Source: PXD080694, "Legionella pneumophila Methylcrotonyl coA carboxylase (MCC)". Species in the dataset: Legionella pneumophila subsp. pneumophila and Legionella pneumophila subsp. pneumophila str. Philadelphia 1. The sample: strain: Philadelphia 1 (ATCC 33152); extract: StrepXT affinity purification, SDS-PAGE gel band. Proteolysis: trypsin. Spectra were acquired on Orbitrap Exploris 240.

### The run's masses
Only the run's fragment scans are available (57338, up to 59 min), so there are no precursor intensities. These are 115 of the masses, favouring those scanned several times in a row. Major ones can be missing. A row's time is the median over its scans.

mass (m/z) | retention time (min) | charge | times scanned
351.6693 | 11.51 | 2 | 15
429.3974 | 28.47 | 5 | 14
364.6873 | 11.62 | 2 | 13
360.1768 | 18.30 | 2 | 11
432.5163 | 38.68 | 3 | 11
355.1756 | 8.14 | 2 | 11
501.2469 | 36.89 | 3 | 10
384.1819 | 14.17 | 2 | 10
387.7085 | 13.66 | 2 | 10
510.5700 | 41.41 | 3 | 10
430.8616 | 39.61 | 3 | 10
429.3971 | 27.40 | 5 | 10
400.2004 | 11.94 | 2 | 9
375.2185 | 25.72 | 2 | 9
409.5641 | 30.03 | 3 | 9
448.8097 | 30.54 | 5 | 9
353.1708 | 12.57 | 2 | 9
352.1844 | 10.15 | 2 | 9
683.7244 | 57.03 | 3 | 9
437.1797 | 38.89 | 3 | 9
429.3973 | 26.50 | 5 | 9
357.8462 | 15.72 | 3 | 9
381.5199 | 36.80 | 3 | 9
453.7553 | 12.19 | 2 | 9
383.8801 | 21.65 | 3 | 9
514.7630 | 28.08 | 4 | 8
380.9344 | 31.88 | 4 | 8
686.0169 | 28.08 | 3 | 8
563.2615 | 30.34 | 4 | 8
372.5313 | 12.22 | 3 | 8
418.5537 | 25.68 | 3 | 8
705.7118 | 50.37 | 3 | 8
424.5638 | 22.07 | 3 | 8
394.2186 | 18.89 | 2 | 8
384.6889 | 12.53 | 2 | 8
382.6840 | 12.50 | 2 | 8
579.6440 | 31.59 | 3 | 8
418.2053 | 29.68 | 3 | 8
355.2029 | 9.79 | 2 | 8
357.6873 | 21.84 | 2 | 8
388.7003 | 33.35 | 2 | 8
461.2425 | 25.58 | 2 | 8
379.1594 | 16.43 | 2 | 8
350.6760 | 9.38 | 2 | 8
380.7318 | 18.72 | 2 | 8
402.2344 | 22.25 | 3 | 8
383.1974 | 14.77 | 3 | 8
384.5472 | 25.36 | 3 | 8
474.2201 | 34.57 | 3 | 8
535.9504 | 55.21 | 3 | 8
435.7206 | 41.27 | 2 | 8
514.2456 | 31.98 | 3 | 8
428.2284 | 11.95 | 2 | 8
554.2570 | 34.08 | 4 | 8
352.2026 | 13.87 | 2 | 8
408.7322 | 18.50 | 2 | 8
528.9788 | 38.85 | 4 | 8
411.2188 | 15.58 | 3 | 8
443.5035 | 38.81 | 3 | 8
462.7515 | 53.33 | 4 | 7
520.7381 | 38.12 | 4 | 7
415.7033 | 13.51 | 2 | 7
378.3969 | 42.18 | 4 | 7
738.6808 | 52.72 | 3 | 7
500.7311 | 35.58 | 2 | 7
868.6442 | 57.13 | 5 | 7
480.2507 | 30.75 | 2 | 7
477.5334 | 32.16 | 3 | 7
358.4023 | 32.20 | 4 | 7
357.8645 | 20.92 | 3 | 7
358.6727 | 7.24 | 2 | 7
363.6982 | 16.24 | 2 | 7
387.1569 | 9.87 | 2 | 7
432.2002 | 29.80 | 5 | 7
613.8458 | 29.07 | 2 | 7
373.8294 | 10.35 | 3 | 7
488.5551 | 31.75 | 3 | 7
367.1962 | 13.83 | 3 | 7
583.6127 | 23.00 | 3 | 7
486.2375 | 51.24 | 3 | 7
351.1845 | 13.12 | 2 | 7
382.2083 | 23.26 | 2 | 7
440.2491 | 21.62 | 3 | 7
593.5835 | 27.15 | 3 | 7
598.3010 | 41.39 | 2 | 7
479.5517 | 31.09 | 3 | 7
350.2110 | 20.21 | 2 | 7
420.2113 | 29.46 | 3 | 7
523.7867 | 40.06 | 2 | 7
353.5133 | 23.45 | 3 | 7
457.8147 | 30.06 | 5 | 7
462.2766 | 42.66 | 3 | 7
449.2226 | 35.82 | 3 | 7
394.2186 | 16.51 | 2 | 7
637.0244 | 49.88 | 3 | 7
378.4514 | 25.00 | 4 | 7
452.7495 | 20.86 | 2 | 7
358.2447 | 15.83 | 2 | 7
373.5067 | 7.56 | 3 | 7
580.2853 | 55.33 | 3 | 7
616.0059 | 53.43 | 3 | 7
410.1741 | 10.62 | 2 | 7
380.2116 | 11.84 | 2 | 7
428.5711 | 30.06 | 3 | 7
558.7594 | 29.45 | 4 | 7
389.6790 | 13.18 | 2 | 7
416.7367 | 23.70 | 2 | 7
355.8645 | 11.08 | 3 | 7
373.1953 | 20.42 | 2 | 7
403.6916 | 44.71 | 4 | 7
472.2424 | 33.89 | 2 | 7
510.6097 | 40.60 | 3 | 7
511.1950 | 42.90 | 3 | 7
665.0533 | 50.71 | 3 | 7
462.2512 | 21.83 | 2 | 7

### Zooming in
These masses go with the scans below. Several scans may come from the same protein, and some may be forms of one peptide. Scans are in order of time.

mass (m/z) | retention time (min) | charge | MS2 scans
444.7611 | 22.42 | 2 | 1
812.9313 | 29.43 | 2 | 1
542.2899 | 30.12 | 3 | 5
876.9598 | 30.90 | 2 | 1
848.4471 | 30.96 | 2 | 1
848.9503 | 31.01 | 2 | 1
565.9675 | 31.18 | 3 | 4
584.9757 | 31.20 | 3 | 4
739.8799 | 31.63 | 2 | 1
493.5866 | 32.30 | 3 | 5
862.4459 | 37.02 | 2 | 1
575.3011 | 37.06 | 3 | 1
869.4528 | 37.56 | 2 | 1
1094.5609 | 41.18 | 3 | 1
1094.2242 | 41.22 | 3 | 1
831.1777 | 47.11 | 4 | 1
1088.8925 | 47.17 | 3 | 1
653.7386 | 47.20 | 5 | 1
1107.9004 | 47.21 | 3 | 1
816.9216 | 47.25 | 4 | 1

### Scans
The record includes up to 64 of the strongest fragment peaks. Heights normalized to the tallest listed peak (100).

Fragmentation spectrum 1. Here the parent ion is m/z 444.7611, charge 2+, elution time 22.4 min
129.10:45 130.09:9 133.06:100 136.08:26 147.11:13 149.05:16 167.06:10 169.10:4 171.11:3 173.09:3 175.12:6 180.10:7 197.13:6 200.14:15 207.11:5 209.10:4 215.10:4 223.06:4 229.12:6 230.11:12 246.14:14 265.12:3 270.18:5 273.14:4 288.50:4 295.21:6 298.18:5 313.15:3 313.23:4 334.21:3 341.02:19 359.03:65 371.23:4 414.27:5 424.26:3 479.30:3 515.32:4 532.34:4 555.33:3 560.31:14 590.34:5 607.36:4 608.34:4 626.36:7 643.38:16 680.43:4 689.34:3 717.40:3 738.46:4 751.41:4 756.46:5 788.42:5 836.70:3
Assigned peaks:
133.06	y1
246.14	y2
200.14	b2
313.23	b3
414.27	b4
515.32	b5
643.38	b6
756.46	b7
229.12	y2-NH3
295.21	b3-H2O
626.36	b6-NH3
738.46	b7-H2O
Candidates:
1) AKLTTQIN: 99%
From: Propionyl CoA carboxylase beta subunit (lpg1827, Q5ZUH1)

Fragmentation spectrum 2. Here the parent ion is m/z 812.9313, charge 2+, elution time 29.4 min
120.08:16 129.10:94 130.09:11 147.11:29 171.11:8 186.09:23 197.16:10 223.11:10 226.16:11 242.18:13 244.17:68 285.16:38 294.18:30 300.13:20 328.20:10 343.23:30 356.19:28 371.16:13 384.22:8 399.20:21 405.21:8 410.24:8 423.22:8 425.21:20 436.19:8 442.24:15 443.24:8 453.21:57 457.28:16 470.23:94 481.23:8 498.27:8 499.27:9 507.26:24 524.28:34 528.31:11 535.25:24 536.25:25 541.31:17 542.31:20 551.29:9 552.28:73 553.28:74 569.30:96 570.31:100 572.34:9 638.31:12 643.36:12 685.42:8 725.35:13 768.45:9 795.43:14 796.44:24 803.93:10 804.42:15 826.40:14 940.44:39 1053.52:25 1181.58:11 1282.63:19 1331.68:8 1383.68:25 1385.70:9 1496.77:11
Assigned peaks:
147.11	y1
294.18	y2
423.22	y3
551.29	y4
638.31	y5
725.35	y6
826.40	y7
940.44	y8
1053.52	y9
1181.58	y10
1282.63	y11
1383.68	y12
1496.77	y13
242.18	b2
343.23	b3
572.34	b5
685.42	b6
1331.68	b12
129.10	y1-H2O
130.09	y1-NH3
405.21	y3-H2O
442.24	b8-NH3^2
803.93	precursor-H2O^2
804.42	precursor-NH3^2
356.19	int. QIN
120.08	immonium F
Candidates:
1) KLTTQINTSSQEFK: 99%
From: Propionyl CoA carboxylase beta subunit (lpg1827, Q5ZUH1)

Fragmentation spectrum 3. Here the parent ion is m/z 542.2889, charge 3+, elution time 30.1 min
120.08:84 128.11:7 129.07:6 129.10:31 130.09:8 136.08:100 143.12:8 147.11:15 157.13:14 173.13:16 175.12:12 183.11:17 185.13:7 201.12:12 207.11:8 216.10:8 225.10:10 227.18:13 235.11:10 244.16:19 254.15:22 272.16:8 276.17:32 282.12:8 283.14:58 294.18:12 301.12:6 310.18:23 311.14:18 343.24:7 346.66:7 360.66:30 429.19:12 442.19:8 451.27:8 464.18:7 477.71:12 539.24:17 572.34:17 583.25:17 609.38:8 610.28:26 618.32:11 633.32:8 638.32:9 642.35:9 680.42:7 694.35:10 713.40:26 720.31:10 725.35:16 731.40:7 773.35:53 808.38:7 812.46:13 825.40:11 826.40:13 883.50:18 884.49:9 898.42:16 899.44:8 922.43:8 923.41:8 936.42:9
Same neutral mass as scan 2, in a different charge state. Recurring here: that scan's b3, b5, y1, y2, y5, y6 and y7.
Assigned peaks:
147.11	y1
294.18	y2
638.32	y5
725.35	y6
826.40	y7
343.24	b3
572.34	b5
129.10	y1-H2O
130.09	y1-NH3
808.38	y7-H2O
922.43	y8-H2O
923.41	y8-NH3
883.50	b8-NH3
120.08	immonium F
Candidates:
1) KLTTQINTSSQEFK: 99%
From: Propionyl CoA carboxylase beta subunit (lpg1827, Q5ZUH1)

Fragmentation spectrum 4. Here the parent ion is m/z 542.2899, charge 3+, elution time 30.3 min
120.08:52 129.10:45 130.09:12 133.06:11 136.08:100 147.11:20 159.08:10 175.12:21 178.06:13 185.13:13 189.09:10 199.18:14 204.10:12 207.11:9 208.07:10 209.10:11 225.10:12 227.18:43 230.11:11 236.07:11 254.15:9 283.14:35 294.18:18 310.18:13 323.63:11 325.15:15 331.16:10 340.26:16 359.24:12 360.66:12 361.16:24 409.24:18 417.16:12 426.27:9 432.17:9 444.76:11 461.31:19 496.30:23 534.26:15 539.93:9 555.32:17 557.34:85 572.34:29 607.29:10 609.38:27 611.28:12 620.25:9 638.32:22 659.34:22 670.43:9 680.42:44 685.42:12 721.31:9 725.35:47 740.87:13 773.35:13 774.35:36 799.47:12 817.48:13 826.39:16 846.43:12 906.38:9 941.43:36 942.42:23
Same neutral mass as scan 2, at another charge. The peaks in common include scan 2's b5, b6, y1, y2, y5, y6 and y7.
Assigned peaks:
147.11	y1
294.18	y2
638.32	y5
725.35	y6
826.39	y7
572.34	b5
685.42	b6
799.47	b7
129.10	y1-H2O
130.09	y1-NH3
534.26	y4-NH3
426.27	b4-H2O
555.32	b5-NH3
331.16	int. TTQ
432.17	int. SSQE
120.08	immonium F
Candidates:
1) KLTTQINTSSQEFK: 99%
From: Propionyl CoA carboxylase beta subunit (lpg1827, Q5ZUH1)

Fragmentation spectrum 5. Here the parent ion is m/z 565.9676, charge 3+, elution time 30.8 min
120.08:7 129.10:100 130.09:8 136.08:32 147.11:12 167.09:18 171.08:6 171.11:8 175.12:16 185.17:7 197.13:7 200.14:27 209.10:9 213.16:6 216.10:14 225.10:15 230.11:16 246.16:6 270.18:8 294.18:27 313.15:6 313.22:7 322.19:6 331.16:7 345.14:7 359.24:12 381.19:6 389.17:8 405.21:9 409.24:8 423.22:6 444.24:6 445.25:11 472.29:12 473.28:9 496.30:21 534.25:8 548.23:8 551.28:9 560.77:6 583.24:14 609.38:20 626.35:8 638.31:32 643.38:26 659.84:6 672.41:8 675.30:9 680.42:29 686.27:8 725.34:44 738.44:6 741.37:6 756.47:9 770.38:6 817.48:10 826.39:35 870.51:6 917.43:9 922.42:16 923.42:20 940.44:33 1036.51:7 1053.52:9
Against scan 2, this peptide measures about 71.03 Da heavier. Recurring here: scan 2's y2, y3, y4, y5, y6, y7, y8 and y9. Shifted by that mass: scan 2's b2 to 313.22 (b3 here), b5 to 643.38 (b6 here), b6 to 756.47 (b7 here).
Assigned peaks:
147.11	y1
294.18	y2
423.22	y3
551.28	y4
638.31	y5
725.34	y6
826.39	y7
940.44	y8
1053.52	y9
200.14	b2
313.22	b3
643.38	b6
322.19	b6^2
756.47	b7
870.51	b8
129.10	y1-H2O
130.09	y1-NH3
405.21	y3-H2O
534.25	y4-NH3
922.42	y8-H2O
923.42	y8-NH3
626.35	b6-NH3
216.10	int. NT
230.11	int. TQ
313.15	int. TTQ-H2O
331.16	int. TTQ
345.14	int. SQE
120.08	immonium F
Candidates:
1) AKLTTQINTSSQEFK: 99%
From: Propionyl CoA carboxylase beta subunit (lpg1827, Q5ZUH1)

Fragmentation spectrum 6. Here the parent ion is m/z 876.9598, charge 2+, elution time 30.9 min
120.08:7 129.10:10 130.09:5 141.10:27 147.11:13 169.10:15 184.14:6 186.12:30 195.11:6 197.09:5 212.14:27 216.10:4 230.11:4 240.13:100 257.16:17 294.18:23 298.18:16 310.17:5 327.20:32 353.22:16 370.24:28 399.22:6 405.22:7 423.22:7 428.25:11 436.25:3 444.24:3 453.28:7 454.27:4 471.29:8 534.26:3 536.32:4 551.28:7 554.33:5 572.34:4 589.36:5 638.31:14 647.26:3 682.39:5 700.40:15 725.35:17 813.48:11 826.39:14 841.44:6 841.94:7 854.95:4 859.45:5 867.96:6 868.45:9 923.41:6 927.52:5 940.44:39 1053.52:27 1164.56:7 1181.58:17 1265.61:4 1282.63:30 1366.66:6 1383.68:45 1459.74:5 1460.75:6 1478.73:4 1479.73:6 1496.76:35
Compared with scan 5, the neutral mass is about 57.02 Da heavier. Shared peaks include that scan's y2, y3, y4, y5, y6, y7, y8 and y9. Shifted by that mass: scan 5's b2 to 257.16, b3 to 370.24, b6 to 700.40, b7 to 813.48, b8 to 927.52.
Assigned peaks:
147.11	y1
294.18	y2
423.22	y3
551.28	y4
638.31	y5
725.35	y6
826.39	y7
940.44	y8
1053.52	y9
1181.58	y10
1282.63	y11
1383.68	y12
1496.76	y13
841.44	y14^2
257.16	b2
370.24	b3
471.29	b4
572.34	b5
700.40	b6
813.48	b7
927.52	b8
1459.74	b13
129.10	y1-H2O
130.09	y1-NH3
405.22	y3-H2O
534.26	y4-NH3
923.41	y8-NH3
1164.56	y10-NH3
1265.61	y11-NH3
1478.73	y13-H2O
1479.73	y13-NH3
240.13	b2-NH3
353.22	b3-NH3
453.28	b4-H2O
454.27	b4-NH3
554.33	b5-H2O
682.39	b6-H2O
867.96	precursor-H2O^2
868.45	precursor-NH3^2
216.10	int. NT
230.11	int. TQ
444.24	int. LTTQ
120.08	immonium F
841.94	y14^2 13C
1460.75	b13 13C
Candidates:
1) AK(+57.02)LTTQINTSSQEFK: 55%
2) (+57.02)-AKLTTQINTSSQEFK: 20%
The site of the modification is ambiguous.
From: Propionyl CoA carboxylase beta subunit (lpg1827, Q5ZUH1), if the peptide is right

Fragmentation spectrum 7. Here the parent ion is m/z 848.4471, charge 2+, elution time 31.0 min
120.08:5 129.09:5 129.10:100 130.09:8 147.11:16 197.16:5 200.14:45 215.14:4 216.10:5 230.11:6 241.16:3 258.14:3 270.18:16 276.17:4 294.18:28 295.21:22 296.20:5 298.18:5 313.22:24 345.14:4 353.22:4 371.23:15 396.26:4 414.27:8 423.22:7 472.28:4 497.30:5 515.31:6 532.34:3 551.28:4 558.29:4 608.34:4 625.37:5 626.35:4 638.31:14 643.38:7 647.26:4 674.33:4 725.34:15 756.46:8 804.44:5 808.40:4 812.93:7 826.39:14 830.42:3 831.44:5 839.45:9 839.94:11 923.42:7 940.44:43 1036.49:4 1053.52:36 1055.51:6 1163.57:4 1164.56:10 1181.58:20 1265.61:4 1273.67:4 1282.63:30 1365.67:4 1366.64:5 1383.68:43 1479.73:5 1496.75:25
The same neutral mass as scan 5, at another charge and at about the same time. The peaks in common include scan 5's y2, y3, y4, y5, y6, y7, y8 and y9.
Assigned peaks:
147.11	y1
294.18	y2
423.22	y3
551.28	y4
638.31	y5
725.34	y6
826.39	y7
940.44	y8
1053.52	y9
1181.58	y10
1282.63	y11
1383.68	y12
1496.75	y13
812.93	y14^2
200.14	b2
313.22	b3
414.27	b4
515.31	b5
643.38	b6
756.46	b7
1273.67	b12
129.10	y1-H2O
130.09	y1-NH3
276.17	y2-H2O
1036.49	y9-NH3
1163.57	y10-H2O
1164.56	y10-NH3
1265.61	y11-NH3
1365.67	y12-H2O
1366.64	y12-NH3
1479.73	y13-NH3
295.21	b3-H2O
296.20	b3-NH3
396.26	b4-H2O
497.30	b5-H2O
625.37	b6-H2O
626.35	b6-NH3
839.45	precursor-H2O^2
839.94	precursor-NH3^2
215.14	int. LT
216.10	int. NT
230.11	int. TQ
345.14	int. SQE
120.08	immonium F
Candidates:
1) AKLTTQINTSSQEFK: 99%
From: Propionyl CoA carboxylase beta subunit (lpg1827, Q5ZUH1)

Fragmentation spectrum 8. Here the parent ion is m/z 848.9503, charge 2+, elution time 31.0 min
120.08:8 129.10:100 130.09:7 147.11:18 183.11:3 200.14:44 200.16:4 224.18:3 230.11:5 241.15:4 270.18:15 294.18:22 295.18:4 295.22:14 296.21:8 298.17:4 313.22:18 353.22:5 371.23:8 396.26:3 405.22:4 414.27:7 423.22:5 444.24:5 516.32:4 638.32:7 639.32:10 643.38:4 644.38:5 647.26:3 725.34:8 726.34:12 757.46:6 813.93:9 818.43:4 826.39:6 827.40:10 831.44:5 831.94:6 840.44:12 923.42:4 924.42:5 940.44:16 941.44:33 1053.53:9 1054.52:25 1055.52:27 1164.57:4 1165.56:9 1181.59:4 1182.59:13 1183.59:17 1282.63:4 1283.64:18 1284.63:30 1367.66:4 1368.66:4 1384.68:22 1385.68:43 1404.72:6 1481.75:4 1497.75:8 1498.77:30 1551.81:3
Assigned peaks:
147.11	y1
294.18	y2
423.22	y3
638.32	y5
725.34	y6
826.39	y7
940.44	y8
1053.53	y9
1181.59	y10
1282.63	y11
200.14	b2
313.22	b3
414.27	b4
643.38	b6
129.10	y1-H2O
130.09	y1-NH3
405.22	y3-H2O
923.42	y8-NH3
183.11	b2-NH3
295.22	b3-H2O
396.26	b4-H2O
1385.68	b13-NH3
444.24	int. LTTQ
120.08	immonium F
639.32	y5 13C
644.38	b6 13C
726.34	y6 13C
827.40	y7 13C
924.42	y8-NH3 13C
941.44	y8 13C
1054.52	y9 13C
1055.52	y9 13C2
1182.59	y10 13C
1183.59	y10 13C2
1283.64	y11 13C
Candidates:
1) AKLTTQINTSSQEFK at M+1: 99%
From: Propionyl CoA carboxylase beta subunit (lpg1827, Q5ZUH1)

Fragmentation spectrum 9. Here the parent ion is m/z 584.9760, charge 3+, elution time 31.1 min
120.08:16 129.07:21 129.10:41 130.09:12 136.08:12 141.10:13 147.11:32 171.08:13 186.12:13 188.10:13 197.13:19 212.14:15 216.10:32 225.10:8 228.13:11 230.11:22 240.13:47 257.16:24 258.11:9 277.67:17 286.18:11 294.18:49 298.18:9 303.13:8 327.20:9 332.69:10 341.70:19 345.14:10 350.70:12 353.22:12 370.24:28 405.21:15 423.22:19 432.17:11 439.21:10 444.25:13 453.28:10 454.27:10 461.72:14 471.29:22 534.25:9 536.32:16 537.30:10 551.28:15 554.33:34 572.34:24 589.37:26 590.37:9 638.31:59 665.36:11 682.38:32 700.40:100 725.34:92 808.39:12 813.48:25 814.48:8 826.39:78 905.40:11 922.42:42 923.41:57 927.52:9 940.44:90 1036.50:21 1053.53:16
Compared with scan 5, the neutral mass is about 57.03 Da heavier. The peaks in common include scan 5's y2, y3, y4, y5, y6, y7, y8 and y9. Shifted by that mass, divided by the ion's charge: that scan's b2 to 257.16, b3 to 370.24, b6 to 700.40, b6^2 to 350.70, b7 to 813.48.
Assigned peaks:
147.11	y1
294.18	y2
423.22	y3
551.28	y4
638.31	y5
725.34	y6
826.39	y7
940.44	y8
1053.53	y9
129.07	b1
257.16	b2
370.24	b3
471.29	b4
572.34	b5
700.40	b6
350.70	b6^2
813.48	b7
927.52	b8
129.10	y1-H2O
130.09	y1-NH3
405.21	y3-H2O
534.25	y4-NH3
808.39	y7-H2O
922.42	y8-H2O
923.41	y8-NH3
461.72	y8-H2O^2
1036.50	y9-NH3
240.13	b2-NH3
120.08	b2-H2O^2
353.22	b3-NH3
453.28	b4-H2O
454.27	b4-NH3
554.33	b5-H2O
277.67	b5-H2O^2
682.38	b6-H2O
341.70	b6-H2O^2
188.10	int. NT-CO
216.10	int. NT
228.13	int. IN
230.11	int. TQ
258.11	int. QE
303.13	int. NTS
345.14	int. SQE
432.17	int. SSQE
444.25	int. LTTQ
Candidates:
1) (+57.02)-AKLTTQINTSSQEFK: 50%
2) AK(+57.02)LTTQINTSSQEFK: 40%
The site of the modification is ambiguous.
From: Propionyl CoA carboxylase beta subunit (lpg1827, Q5ZUH1)

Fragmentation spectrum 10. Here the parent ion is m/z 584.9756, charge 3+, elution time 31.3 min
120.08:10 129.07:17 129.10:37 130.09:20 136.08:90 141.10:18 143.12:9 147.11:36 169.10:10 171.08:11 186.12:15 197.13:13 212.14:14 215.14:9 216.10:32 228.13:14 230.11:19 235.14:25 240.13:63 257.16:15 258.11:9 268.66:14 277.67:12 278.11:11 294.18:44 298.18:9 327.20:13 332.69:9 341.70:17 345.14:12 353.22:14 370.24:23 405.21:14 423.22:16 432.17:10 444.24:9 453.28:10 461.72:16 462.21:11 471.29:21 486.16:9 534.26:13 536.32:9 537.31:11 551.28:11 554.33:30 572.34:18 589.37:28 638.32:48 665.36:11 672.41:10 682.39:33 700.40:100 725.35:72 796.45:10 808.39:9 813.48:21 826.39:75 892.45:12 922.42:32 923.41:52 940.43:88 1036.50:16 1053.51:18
Against scan 5, the neutral mass is about 57.02 Da heavier. The peaks in common include scan 5's y2, y3, y4, y5, y6, y7, y8 and y9. Moved by the same mass: that scan's b2 to 257.16, b3 to 370.24, b6 to 700.40, b7 to 813.48.
Assigned peaks:
147.11	y1
294.18	y2
423.22	y3
551.28	y4
638.32	y5
725.35	y6
826.39	y7
940.43	y8
1053.51	y9
129.07	b1
257.16	b2
370.24	b3
471.29	b4
572.34	b5
700.40	b6
813.48	b7
129.10	y1-H2O
130.09	y1-NH3
405.21	y3-H2O
534.26	y4-NH3
808.39	y7-H2O
922.42	y8-H2O
923.41	y8-NH3
461.72	y8-H2O^2
462.21	y8-NH3^2
1036.50	y9-NH3
240.13	b2-NH3
120.08	b2-H2O^2
353.22	b3-NH3
453.28	b4-H2O
554.33	b5-H2O
277.67	b5-H2O^2
682.39	b6-H2O
341.70	b6-H2O^2
796.45	b7-NH3
197.13	int. LT-H2O
215.14	int. LT
216.10	int. NT
228.13	int. IN
230.11	int. TQ
258.11	int. QE
345.14	int. SQE
432.17	int. SSQE
444.24	int. LTTQ
Candidates:
1) (+57.02)-AKLTTQINTSSQEFK: 55%
2) AK(+57.02)LTTQINTSSQEFK: 35%
The site of the modification is ambiguous.
From: Propionyl CoA carboxylase beta subunit (lpg1827, Q5ZUH1)

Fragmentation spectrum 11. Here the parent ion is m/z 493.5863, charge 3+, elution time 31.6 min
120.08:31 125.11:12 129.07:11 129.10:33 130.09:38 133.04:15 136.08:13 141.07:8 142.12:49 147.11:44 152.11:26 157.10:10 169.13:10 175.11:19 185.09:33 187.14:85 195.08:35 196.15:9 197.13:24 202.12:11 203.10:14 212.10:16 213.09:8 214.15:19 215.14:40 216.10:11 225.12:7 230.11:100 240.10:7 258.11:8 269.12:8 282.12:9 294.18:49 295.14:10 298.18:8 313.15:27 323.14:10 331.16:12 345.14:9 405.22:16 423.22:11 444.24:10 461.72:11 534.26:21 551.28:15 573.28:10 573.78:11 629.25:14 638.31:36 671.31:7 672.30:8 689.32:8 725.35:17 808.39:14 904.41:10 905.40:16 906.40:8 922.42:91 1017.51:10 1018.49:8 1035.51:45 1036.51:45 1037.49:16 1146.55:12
Relative to scan 3, this peptide measures about 146.11 Da lighter. Recurring here: scan 3's y1, y2, y5 and y6.
Assigned peaks:
147.11	y1
294.18	y2
423.22	y3
551.28	y4
638.31	y5
725.35	y6
808.39	y7
922.42	y8
461.72	y8^2
1035.51	y9
215.14	b2
444.24	b4
129.10	y1-H2O
130.09	y1-NH3
534.26	y4-NH3
904.41	y8-H2O
905.40	y8-NH3
1017.51	y9-H2O
1018.49	y9-NH3
1146.55	y10-NH3
573.28	y10-H2O^2
573.78	y10-NH3^2
197.13	b2-H2O
298.18	b3-H2O
187.14	a2
185.09	int. TT-H2O
202.12	int. TQ-CO
203.10	int. TT
212.10	int. TQ-H2O
216.10	int. SQ
230.11	int. TQ
240.10	int. QE-H2O
258.11	int. QE
313.15	int. TTQ-H2O
331.16	int. TTQ
345.14	int. SQE
120.08	immonium F
1036.51	y9 13C
Candidates:
1) LTTQINT(-18.01)SSQEFK: 80%
2) LTTQINTS(-18.01)SQEFK: 5%
The site of the modification is ambiguous.
From: Propionyl CoA carboxylase beta subunit (lpg1827, Q5ZUH1)

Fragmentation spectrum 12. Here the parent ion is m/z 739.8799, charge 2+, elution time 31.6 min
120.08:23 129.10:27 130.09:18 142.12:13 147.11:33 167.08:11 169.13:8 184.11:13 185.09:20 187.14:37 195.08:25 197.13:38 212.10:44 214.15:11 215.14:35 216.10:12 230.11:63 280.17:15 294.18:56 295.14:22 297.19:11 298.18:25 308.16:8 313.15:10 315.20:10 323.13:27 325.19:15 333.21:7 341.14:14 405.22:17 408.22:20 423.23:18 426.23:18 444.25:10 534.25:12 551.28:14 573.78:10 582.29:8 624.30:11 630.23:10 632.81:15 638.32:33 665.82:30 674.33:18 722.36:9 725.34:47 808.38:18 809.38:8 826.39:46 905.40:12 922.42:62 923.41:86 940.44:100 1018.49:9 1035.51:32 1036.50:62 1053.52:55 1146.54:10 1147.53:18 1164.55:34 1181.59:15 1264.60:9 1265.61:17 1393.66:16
Assigned peaks: -
Candidates: no peptide assigned

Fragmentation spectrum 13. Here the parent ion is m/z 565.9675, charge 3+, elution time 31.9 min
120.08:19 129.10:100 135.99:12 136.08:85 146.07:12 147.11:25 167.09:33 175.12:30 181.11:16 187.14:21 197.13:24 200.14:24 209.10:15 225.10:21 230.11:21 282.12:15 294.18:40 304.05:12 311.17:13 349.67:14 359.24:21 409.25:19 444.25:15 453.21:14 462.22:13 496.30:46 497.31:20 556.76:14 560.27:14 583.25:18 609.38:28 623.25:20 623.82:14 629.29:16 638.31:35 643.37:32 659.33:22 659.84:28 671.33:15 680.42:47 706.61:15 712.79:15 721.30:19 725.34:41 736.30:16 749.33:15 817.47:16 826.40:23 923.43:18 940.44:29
Same precursor as scan 5. Shared peaks include that scan's b2, b6, y1, y2, y5, y6, y7 and y8.
Assigned peaks:
147.11	y1
294.18	y2
638.31	y5
725.34	y6
826.40	y7
940.44	y8
200.14	b2
643.37	b6
129.10	y1-H2O
923.43	y8-NH3
497.31	b5-H2O
444.25	int. LTTQ
120.08	immonium F
Candidates:
1) AKLTTQINTSSQEFK: 99%
From: Propionyl CoA carboxylase beta subunit (lpg1827, Q5ZUH1)

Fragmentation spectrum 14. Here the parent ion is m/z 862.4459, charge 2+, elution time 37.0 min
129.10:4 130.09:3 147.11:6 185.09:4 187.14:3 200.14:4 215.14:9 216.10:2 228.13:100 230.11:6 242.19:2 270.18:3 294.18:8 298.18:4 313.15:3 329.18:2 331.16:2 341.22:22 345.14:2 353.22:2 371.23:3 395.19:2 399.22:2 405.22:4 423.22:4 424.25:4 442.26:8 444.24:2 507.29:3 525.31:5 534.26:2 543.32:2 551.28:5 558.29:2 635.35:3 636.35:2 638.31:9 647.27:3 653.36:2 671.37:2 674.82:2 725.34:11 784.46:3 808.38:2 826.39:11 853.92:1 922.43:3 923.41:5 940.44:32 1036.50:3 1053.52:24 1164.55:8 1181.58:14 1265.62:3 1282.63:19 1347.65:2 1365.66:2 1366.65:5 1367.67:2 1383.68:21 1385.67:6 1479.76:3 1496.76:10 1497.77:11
Relative to scan 5, the neutral mass is about 28.00 Da heavier. The peaks in common include scan 5's y2, y3, y4, y5, y6, y7, y8 and y9. Shifted by that mass: scan 5's b2 to 228.13, b3 to 341.22, b6 to 671.37, b7 to 784.46.
Assigned peaks:
147.11	y1
294.18	y2
423.22	y3
551.28	y4
638.31	y5
725.34	y6
826.39	y7
940.44	y8
1053.52	y9
1181.58	y10
1282.63	y11
1383.68	y12
1496.76	y13
228.13	b2
341.22	b3
442.26	b4
543.32	b5
671.37	b6
784.46	b7
129.10	y1-H2O
130.09	y1-NH3
405.22	y3-H2O
534.26	y4-NH3
808.38	y7-H2O
922.43	y8-H2O
923.41	y8-NH3
1036.50	y9-NH3
1164.55	y10-NH3
1365.66	y12-H2O
1366.65	y12-NH3
424.25	b4-H2O
653.36	b6-H2O
200.14	a2
187.14	int. LT-CO
215.14	int. LT
216.10	int. NT
230.11	int. TQ
242.19	int. K(+27.99)L-CO
270.18	int. K(+27.99)L
313.15	int. TTQ-H2O
329.18	int. INT
331.16	int. TTQ
345.14	int. SQE
353.22	int. K(+27.99)LT-H2O
371.23	int. K(+27.99)LT
444.24	int. LTTQ
1497.77	y13 13C
Candidates:
1) AK(+27.99)LTTQINTSSQEFK: 85%
From: Propionyl CoA carboxylase beta subunit (lpg1827, Q5ZUH1)

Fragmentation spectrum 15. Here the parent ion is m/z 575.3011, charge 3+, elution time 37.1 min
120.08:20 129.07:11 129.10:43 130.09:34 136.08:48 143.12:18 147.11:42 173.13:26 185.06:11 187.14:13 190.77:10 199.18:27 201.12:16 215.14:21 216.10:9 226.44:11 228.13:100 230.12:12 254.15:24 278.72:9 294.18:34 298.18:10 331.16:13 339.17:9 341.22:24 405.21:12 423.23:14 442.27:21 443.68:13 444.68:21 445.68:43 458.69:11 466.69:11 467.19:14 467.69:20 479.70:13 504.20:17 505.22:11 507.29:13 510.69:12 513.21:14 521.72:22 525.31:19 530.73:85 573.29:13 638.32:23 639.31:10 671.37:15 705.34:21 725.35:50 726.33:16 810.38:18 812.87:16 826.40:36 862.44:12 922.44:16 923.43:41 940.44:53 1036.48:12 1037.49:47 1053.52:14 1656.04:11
Same neutral mass as scan 14, in a different charge state and at about the same time. A modification may sit on another residue here, which would move the fragments between the two sites. The peaks in common include scan 14's y1, y2, y3, y5, y6, y7, y8 and y9.
Assigned peaks:
147.11	y1
294.18	y2
423.23	y3
638.32	y5
725.35	y6
826.40	y7
940.44	y8
1053.52	y9
228.13	b2
341.22	b3
442.27	b4
671.37	b6
129.10	y1-H2O
130.09	y1-NH3
405.21	y3-H2O
922.44	y8-H2O
525.31	b5-H2O
862.44	precursor^2
331.16	int. TTQ
120.08	immonium F
Candidates:
1) (+27.99)-AKLTTQINTSSQEFK: 50%
2) AK(+27.99)LTTQINTSSQEFK: 35%
The site of the modification is ambiguous.
From: Propionyl CoA carboxylase beta subunit (lpg1827, Q5ZUH1)

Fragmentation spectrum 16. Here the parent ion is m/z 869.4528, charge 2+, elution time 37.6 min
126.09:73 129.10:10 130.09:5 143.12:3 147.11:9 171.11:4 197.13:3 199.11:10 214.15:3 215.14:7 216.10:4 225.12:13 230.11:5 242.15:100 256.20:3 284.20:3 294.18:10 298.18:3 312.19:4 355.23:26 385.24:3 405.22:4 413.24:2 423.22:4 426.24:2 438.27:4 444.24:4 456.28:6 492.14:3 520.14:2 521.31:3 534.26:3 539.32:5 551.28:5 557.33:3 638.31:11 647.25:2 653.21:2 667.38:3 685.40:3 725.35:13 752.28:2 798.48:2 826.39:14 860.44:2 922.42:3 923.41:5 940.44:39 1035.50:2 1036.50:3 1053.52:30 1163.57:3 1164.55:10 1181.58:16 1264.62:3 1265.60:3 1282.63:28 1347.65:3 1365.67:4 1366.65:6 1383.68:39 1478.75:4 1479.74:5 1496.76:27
Compared with scan 5, the neutral mass is about 42.01 Da heavier. The peaks in common include that scan's y2, y3, y4, y5, y6, y7, y8 and y9. Moved by the same mass: scan 5's b2 to 242.15, b3 to 355.23.
Assigned peaks:
147.11	y1
294.18	y2
423.22	y3
551.28	y4
638.31	y5
725.35	y6
826.39	y7
940.44	y8
1053.52	y9
1181.58	y10
1282.63	y11
1383.68	y12
1496.76	y13
242.15	b2
355.23	b3
456.28	b4
557.33	b5
129.10	y1-H2O
130.09	y1-NH3
405.22	y3-H2O
534.26	y4-NH3
922.42	y8-H2O
923.41	y8-NH3
1035.50	y9-H2O
1036.50	y9-NH3
1163.57	y10-H2O
1164.55	y10-NH3
1264.62	y11-H2O
1265.60	y11-NH3
1365.67	y12-H2O
1366.65	y12-NH3
1478.75	y13-H2O
1479.74	y13-NH3
225.12	b2-NH3
438.27	b4-H2O
539.32	b5-H2O
667.38	b6-H2O
214.15	a2
860.44	precursor-H2O^2
197.13	int. LT-H2O
215.14	int. LT
216.10	int. NT
230.11	int. TQ
256.20	int. K(+42.01)L-CO
284.20	int. K(+42.01)L
385.24	int. K(+42.01)LT
444.24	int. LTTQ
126.09	immonium K(ac)-NH3
143.12	immonium K(ac)
Candidates:
1) AK(+42.01)LTTQINTSSQEFK: 98%
From: Propionyl CoA carboxylase beta subunit (lpg1827, Q5ZUH1)

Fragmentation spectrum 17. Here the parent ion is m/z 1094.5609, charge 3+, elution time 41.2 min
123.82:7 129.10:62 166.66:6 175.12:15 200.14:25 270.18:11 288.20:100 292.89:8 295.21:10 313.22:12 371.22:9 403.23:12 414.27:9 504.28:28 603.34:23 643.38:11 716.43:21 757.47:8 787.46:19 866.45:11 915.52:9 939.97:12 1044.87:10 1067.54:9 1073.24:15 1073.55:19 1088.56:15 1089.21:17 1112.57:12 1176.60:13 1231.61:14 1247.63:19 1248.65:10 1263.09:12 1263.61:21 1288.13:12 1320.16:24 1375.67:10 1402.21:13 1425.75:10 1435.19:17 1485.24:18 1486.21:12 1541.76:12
Assigned peaks:
175.12	y1
288.20	y2
403.23	y3
504.28	y4
603.34	y5
716.43	y6
787.46	y7
915.52	y8
1176.60	y10
1247.63	y11
1375.67	y12
866.45	y15^2
939.97	y16^2
1263.09	y22^2
200.14	b2
313.22	b3
414.27	b4
643.38	b6
1425.75	y13-CH4SO
295.21	b3-H2O
1088.56	precursor-NH3^3
Candidates:
1) AKLTTQINTSSQEFKNNQANM(+15.99)QALVTDLR at M+1: 95%
From: Propionyl CoA carboxylase beta subunit (lpg1827, Q5ZUH1)

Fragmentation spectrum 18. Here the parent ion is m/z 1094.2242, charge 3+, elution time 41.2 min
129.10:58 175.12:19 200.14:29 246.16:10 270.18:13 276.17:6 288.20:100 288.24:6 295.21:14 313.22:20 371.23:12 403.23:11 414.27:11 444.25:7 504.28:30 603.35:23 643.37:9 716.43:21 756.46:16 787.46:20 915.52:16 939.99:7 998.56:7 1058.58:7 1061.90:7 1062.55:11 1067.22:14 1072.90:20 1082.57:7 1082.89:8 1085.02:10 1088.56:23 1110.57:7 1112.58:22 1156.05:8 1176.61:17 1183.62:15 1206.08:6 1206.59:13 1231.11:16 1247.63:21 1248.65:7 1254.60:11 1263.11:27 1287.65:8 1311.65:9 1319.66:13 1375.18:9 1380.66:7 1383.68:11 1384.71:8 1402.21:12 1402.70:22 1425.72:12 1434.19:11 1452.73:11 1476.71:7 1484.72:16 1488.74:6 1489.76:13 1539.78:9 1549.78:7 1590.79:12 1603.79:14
Relative to scan 5, this peptide measures about 1584.77 Da heavier. The peaks in common include scan 5's b2, b3, b6 and b7.
Assigned peaks:
175.12	y1
288.20	y2
403.23	y3
504.28	y4
603.35	y5
716.43	y6
787.46	y7
915.52	y8
1062.55	y9
1176.61	y10
1247.63	y11
1489.76	y13
1603.79	y14
939.99	y16^2
1206.08	y21^2
1263.11	y22^2
1319.66	y23^2
1383.68	y24^2
1434.19	y25^2
1484.72	y26^2
200.14	b2
313.22	b3
414.27	b4
643.37	b6
756.46	b7
1058.58	b10
1402.70	b13
1549.78	b14
998.56	y9-CH4SO
1539.78	y14-CH4SO
1231.11	y22-CH4SO^2
1254.60	y22-NH3^2
1287.65	y23-CH4SO^2
1375.18	y24-NH3^2
1452.73	y26-CH4SO^2
295.21	b3-H2O
1384.71	b13-H2O
1380.66	b25-NH3^2
1488.74	b27-NH3^2
1088.56	precursor-NH3^3
276.17	int. FK
444.25	int. LTTQ
1206.59	y21^2 13C
Candidates:
1) AKLTTQINTSSQEFKNNQANM(+15.99)QALVTDLR: 99%
From: Propionyl CoA carboxylase beta subunit (lpg1827, Q5ZUH1)

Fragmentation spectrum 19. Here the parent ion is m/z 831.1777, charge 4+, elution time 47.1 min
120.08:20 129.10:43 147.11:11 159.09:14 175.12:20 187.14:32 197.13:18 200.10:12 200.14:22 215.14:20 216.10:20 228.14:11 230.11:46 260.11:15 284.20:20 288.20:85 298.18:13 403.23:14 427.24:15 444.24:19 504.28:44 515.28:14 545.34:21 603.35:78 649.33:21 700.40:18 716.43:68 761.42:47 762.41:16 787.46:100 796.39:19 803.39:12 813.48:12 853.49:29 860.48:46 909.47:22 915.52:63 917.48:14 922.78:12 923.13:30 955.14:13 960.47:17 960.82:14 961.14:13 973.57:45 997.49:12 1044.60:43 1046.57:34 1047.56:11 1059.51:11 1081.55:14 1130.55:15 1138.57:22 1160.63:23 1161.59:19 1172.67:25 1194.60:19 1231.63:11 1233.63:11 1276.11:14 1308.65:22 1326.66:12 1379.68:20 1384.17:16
Assigned peaks:
175.12	y1
288.20	y2
403.23	y3
504.28	y4
603.35	y5
716.43	y6
787.46	y7
915.52	y8
1046.57	y9
1231.63	y11
700.40	b6
813.48	b7
1081.55	b19^2
1138.57	b20^2
120.08	b2-H2O^2
284.20	int. ALV
444.24	int. LTTQ
Candidates:
1) AK(+57.02)LTTQINTSSQEFKNNQANMQALVTDLR: 20%
2) (+57.02)-AKLTTQINTSSQEFKNNQANMQALVTDLR: 5%
The site of the modification is ambiguous.
From: Propionyl CoA carboxylase beta subunit (lpg1827, Q5ZUH1), if the peptide is right

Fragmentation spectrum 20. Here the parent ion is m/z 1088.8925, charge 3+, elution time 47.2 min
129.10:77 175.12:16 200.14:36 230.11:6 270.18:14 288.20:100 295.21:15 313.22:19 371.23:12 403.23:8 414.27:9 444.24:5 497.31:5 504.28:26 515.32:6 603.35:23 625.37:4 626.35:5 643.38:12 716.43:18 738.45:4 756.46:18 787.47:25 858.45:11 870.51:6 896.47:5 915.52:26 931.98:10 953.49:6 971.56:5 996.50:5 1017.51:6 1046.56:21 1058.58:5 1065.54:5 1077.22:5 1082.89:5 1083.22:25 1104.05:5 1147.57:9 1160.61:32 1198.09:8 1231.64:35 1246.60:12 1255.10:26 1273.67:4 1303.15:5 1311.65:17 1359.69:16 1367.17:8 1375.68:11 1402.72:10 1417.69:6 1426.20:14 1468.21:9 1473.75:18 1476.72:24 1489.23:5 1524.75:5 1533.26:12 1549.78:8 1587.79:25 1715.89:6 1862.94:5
Relative to scan 18, the neutral mass is about 16.00 Da lighter. Recurring here: that scan's y1, y2, y3, y4, y5, y6, y7 and y8. Shifted by that mass: that scan's y9 to 1046.56, y10 to 1160.61, y11 to 1231.64, y13 to 1473.75, y14 to 1587.79.
Assigned peaks:
175.12	y1
288.20	y2
403.23	y3
504.28	y4
603.35	y5
716.43	y6
787.47	y7
915.52	y8
1046.56	y9
1160.61	y10
1231.64	y11
1359.69	y12
1473.75	y13
1587.79	y14
1715.89	y15
858.45	y15^2
1862.94	y16
931.98	y16^2
996.50	y17^2
1104.05	y19^2
1147.57	y20^2
1198.09	y21^2
1255.10	y22^2
1311.65	y23^2
1375.68	y24^2
1426.20	y25^2
1476.72	y26^2
1533.26	y27^2
200.14	b2
313.22	b3
414.27	b4
515.32	b5
643.38	b6
756.46	b7
870.51	b8
971.56	b9
1058.58	b10
1273.67	b12
1402.72	b13
1549.78	b14
896.47	b16^2
953.49	b17^2
1017.51	b18^2
1489.23	b27^2
1246.60	y22-NH3^2
1303.15	y23-NH3^2
1367.17	y24-NH3^2
1417.69	y25-NH3^2
1468.21	y26-NH3^2
1524.75	y27-NH3^2
295.21	b3-H2O
497.31	b5-H2O
625.37	b6-H2O
626.35	b6-NH3
738.45	b7-H2O
1082.89	precursor-H2O^3
1083.22	precursor-NH3^3
230.11	int. TQ
Candidates:
1) AKLTTQINTSSQEFKNNQANMQALVTDLR: 99%
From: Propionyl CoA carboxylase beta subunit (lpg1827, Q5ZUH1)

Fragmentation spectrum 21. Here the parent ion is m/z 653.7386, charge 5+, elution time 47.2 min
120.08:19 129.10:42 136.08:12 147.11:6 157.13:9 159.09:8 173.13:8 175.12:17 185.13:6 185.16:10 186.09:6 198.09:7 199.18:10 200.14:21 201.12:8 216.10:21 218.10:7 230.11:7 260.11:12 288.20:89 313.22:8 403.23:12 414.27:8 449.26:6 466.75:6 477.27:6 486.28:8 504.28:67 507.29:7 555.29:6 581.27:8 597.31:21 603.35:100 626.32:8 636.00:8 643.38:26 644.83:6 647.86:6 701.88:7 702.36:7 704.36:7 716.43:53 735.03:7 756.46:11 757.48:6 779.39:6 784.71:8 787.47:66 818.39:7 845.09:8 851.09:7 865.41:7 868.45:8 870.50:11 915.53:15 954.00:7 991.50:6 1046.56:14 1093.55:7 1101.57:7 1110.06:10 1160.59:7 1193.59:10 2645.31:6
Same neutral mass as scan 20, at another charge and at about the same time. Recurring here: that scan's y2, y3, y4, y5, y6, y7, y8 and y9.
Assigned peaks:
175.12	y1
288.20	y2
403.23	y3
504.28	y4
603.35	y5
716.43	y6
787.47	y7
915.53	y8
1046.56	y9
200.14	b2
313.22	b3
414.27	b4
643.38	b6
756.46	b7
870.50	b8
486.28	b9^2
702.36	b19^3
1110.06	b20^2
449.26	y8-H2O^2
477.27	b9-H2O^2
2645.31	b24-NH3
157.13	int. AL-CO
173.13	int. VT-CO
185.13	int. AL
186.09	int. AN
198.09	int. NT-H2O
201.12	int. VT
216.10	int. NT
230.11	int. TQ
260.11	int. MQ
120.08	immonium F
Candidates:
1) AKLTTQINTSSQEFKNNQANMQALVTDLR: 99%
From: Propionyl CoA carboxylase beta subunit (lpg1827, Q5ZUH1)

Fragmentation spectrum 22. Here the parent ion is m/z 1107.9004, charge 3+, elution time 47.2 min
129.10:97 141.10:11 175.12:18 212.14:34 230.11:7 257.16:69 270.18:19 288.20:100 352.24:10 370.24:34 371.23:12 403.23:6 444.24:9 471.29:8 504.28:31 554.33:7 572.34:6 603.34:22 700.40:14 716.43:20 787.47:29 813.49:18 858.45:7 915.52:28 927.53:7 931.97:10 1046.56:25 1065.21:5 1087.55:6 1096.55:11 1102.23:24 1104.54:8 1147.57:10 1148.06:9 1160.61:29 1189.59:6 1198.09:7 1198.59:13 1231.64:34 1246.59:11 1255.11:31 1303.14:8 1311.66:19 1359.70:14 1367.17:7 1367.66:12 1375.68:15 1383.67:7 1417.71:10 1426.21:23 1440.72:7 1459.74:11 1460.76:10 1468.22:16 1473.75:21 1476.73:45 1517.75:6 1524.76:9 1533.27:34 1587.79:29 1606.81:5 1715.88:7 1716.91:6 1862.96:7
Assigned peaks:
175.12	y1
288.20	y2
403.23	y3
504.28	y4
603.34	y5
716.43	y6
787.47	y7
915.52	y8
1046.56	y9
1160.61	y10
1231.64	y11
1359.70	y12
1473.75	y13
1587.79	y14
1715.88	y15
858.45	y15^2
1862.96	y16
931.97	y16^2
1147.57	y20^2
1198.09	y21^2
1255.11	y22^2
1311.66	y23^2
1375.68	y24^2
1426.21	y25^2
1476.73	y26^2
1533.27	y27^2
1065.21	y28^3
257.16	b2
370.24	b3
471.29	b4
572.34	b5
700.40	b6
813.49	b7
927.53	b8
1459.74	b13
1606.81	b14
1517.75	b27^2
1189.59	y21-NH3^2
1246.59	y22-NH3^2
1303.14	y23-NH3^2
1367.17	y24-NH3^2
1468.22	y26-NH3^2
1524.76	y27-NH3^2
352.24	b3-H2O
554.33	b5-H2O
1716.91	b15-H2O
1102.23	precursor-NH3^3
230.11	int. TQ
444.24	int. LTTQ
1198.59	y21^2 13C
1367.66	y24-NH3^2 13C
Candidates:
1) (+57.02)-AKLTTQINTSSQEFKNNQANMQALVTDLR: 50%
2) AK(+57.02)LTTQINTSSQEFKNNQANMQALVTDLR: 25%
The site of the modification is ambiguous.
From: Propionyl CoA carboxylase beta subunit (lpg1827, Q5ZUH1), if the peptide is right

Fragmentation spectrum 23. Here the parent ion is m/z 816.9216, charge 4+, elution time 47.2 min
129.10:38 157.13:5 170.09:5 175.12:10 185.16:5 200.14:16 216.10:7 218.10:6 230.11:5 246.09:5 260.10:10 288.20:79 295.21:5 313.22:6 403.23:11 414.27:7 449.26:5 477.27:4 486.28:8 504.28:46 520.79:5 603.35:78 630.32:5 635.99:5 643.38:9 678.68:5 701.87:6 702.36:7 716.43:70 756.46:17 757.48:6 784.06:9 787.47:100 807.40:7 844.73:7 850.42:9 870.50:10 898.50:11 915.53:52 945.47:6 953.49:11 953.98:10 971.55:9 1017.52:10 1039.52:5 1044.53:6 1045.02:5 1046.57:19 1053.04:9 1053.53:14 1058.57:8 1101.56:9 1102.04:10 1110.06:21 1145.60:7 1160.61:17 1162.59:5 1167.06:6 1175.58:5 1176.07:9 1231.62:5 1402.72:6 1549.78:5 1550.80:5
The same neutral mass as scan 21, at another charge and at about the same time. Shared peaks include scan 21's y2, y3, y4, y5, y6, y7, y8 and y9.
Assigned peaks:
175.12	y1
288.20	y2
403.23	y3
504.28	y4
603.35	y5
716.43	y6
787.47	y7
915.53	y8
1046.57	y9
1160.61	y10
200.14	b2
313.22	b3
414.27	b4
643.38	b6
756.46	b7
870.50	b8
971.55	b9
486.28	b9^2
1058.57	b10
1145.60	b11
1402.72	b13
701.87	b13^2
1549.78	b14
953.49	b17^2
635.99	b17^3
1017.52	b18^2
678.68	b18^3
1053.04	b19^2
702.36	b19^3
1110.06	b20^2
1175.58	b21^2
784.06	b21^3
850.42	b23^3
898.50	y8-NH3
449.26	y8-H2O^2
295.21	b3-H2O
477.27	b9-H2O^2
520.79	b10-H2O^2
1044.53	b19-NH3^2
1167.06	b21-NH3^2
216.10	int. NT
218.10	int. NM-CO
230.11	int. TQ
246.09	int. NM
260.10	int. MQ
1176.07	b21^2 13C
1550.80	b14 13C
Candidates:
1) AKLTTQINTSSQEFKNNQANMQALVTDLR: 99%
From: Propionyl CoA carboxylase beta subunit (lpg1827, Q5ZUH1)

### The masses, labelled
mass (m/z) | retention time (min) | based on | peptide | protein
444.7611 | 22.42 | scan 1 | AKLTTQIN | Propionyl CoA carboxylase beta subunit (Q5ZUH1)
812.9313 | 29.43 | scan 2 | KLTTQINTSSQEFK | Propionyl CoA carboxylase beta subunit (Q5ZUH1)
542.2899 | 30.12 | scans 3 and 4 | KLTTQINTSSQEFK | Propionyl CoA carboxylase beta subunit (Q5ZUH1)
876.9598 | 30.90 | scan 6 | AK(+57.02)LTTQINTSSQEFK (uncertain) | Propionyl CoA carboxylase beta subunit (Q5ZUH1), if the peptide is right
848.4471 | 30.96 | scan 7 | AKLTTQINTSSQEFK | Propionyl CoA carboxylase beta subunit (Q5ZUH1)
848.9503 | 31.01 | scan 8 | AKLTTQINTSSQEFK at M+1 | Propionyl CoA carboxylase beta subunit (Q5ZUH1)
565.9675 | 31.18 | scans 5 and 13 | AKLTTQINTSSQEFK | Propionyl CoA carboxylase beta subunit (Q5ZUH1)
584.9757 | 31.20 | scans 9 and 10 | (+57.02)-AKLTTQINTSSQEFK (site uncertain) | Propionyl CoA carboxylase beta subunit (Q5ZUH1)
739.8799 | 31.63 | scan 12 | not assigned | -
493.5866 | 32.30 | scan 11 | LTTQINT(-18.01)SSQEFK (site uncertain) | Propionyl CoA carboxylase beta subunit (Q5ZUH1)
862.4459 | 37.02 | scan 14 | AK(+27.99)LTTQINTSSQEFK | Propionyl CoA carboxylase beta subunit (Q5ZUH1)
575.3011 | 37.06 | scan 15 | (+27.99)-AKLTTQINTSSQEFK (site uncertain) | Propionyl CoA carboxylase beta subunit (Q5ZUH1)
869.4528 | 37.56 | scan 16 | AK(+42.01)LTTQINTSSQEFK | Propionyl CoA carboxylase beta subunit (Q5ZUH1)
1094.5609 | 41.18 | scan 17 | AKLTTQINTSSQEFKNNQANM(+15.99)QALVTDLR at M+1 | Propionyl CoA carboxylase beta subunit (Q5ZUH1)
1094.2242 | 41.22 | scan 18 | AKLTTQINTSSQEFKNNQANM(+15.99)QALVTDLR | Propionyl CoA carboxylase beta subunit (Q5ZUH1)
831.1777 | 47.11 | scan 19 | AK(+57.02)LTTQINTSSQEFKNNQANMQALVTDLR (only a guess) | Propionyl CoA carboxylase beta subunit (Q5ZUH1), if the peptide is right
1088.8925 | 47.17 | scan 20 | AKLTTQINTSSQEFKNNQANMQALVTDLR | Propionyl CoA carboxylase beta subunit (Q5ZUH1)
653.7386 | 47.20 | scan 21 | AKLTTQINTSSQEFKNNQANMQALVTDLR | Propionyl CoA carboxylase beta subunit (Q5ZUH1)
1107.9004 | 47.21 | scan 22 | (+57.02)-AKLTTQINTSSQEFKNNQANMQALVTDLR (only a guess) | Propionyl CoA carboxylase beta subunit (Q5ZUH1), if the peptide is right
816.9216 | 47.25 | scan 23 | AKLTTQINTSSQEFKNNQANMQALVTDLR | Propionyl CoA carboxylase beta subunit (Q5ZUH1)

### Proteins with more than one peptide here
- Scans 1, 2, 3, 4, 5, 7, 8, 9, 10, 11, 13, 14, 15, 16, 17, 18, 20, 21 and 23: 5 peptides of Propionyl CoA carboxylase beta subunit (lpg1827, Q5ZUH1). These scans cover residues 2-30 of its 535 residues. Scans 6, 19 and 22 may belong here too.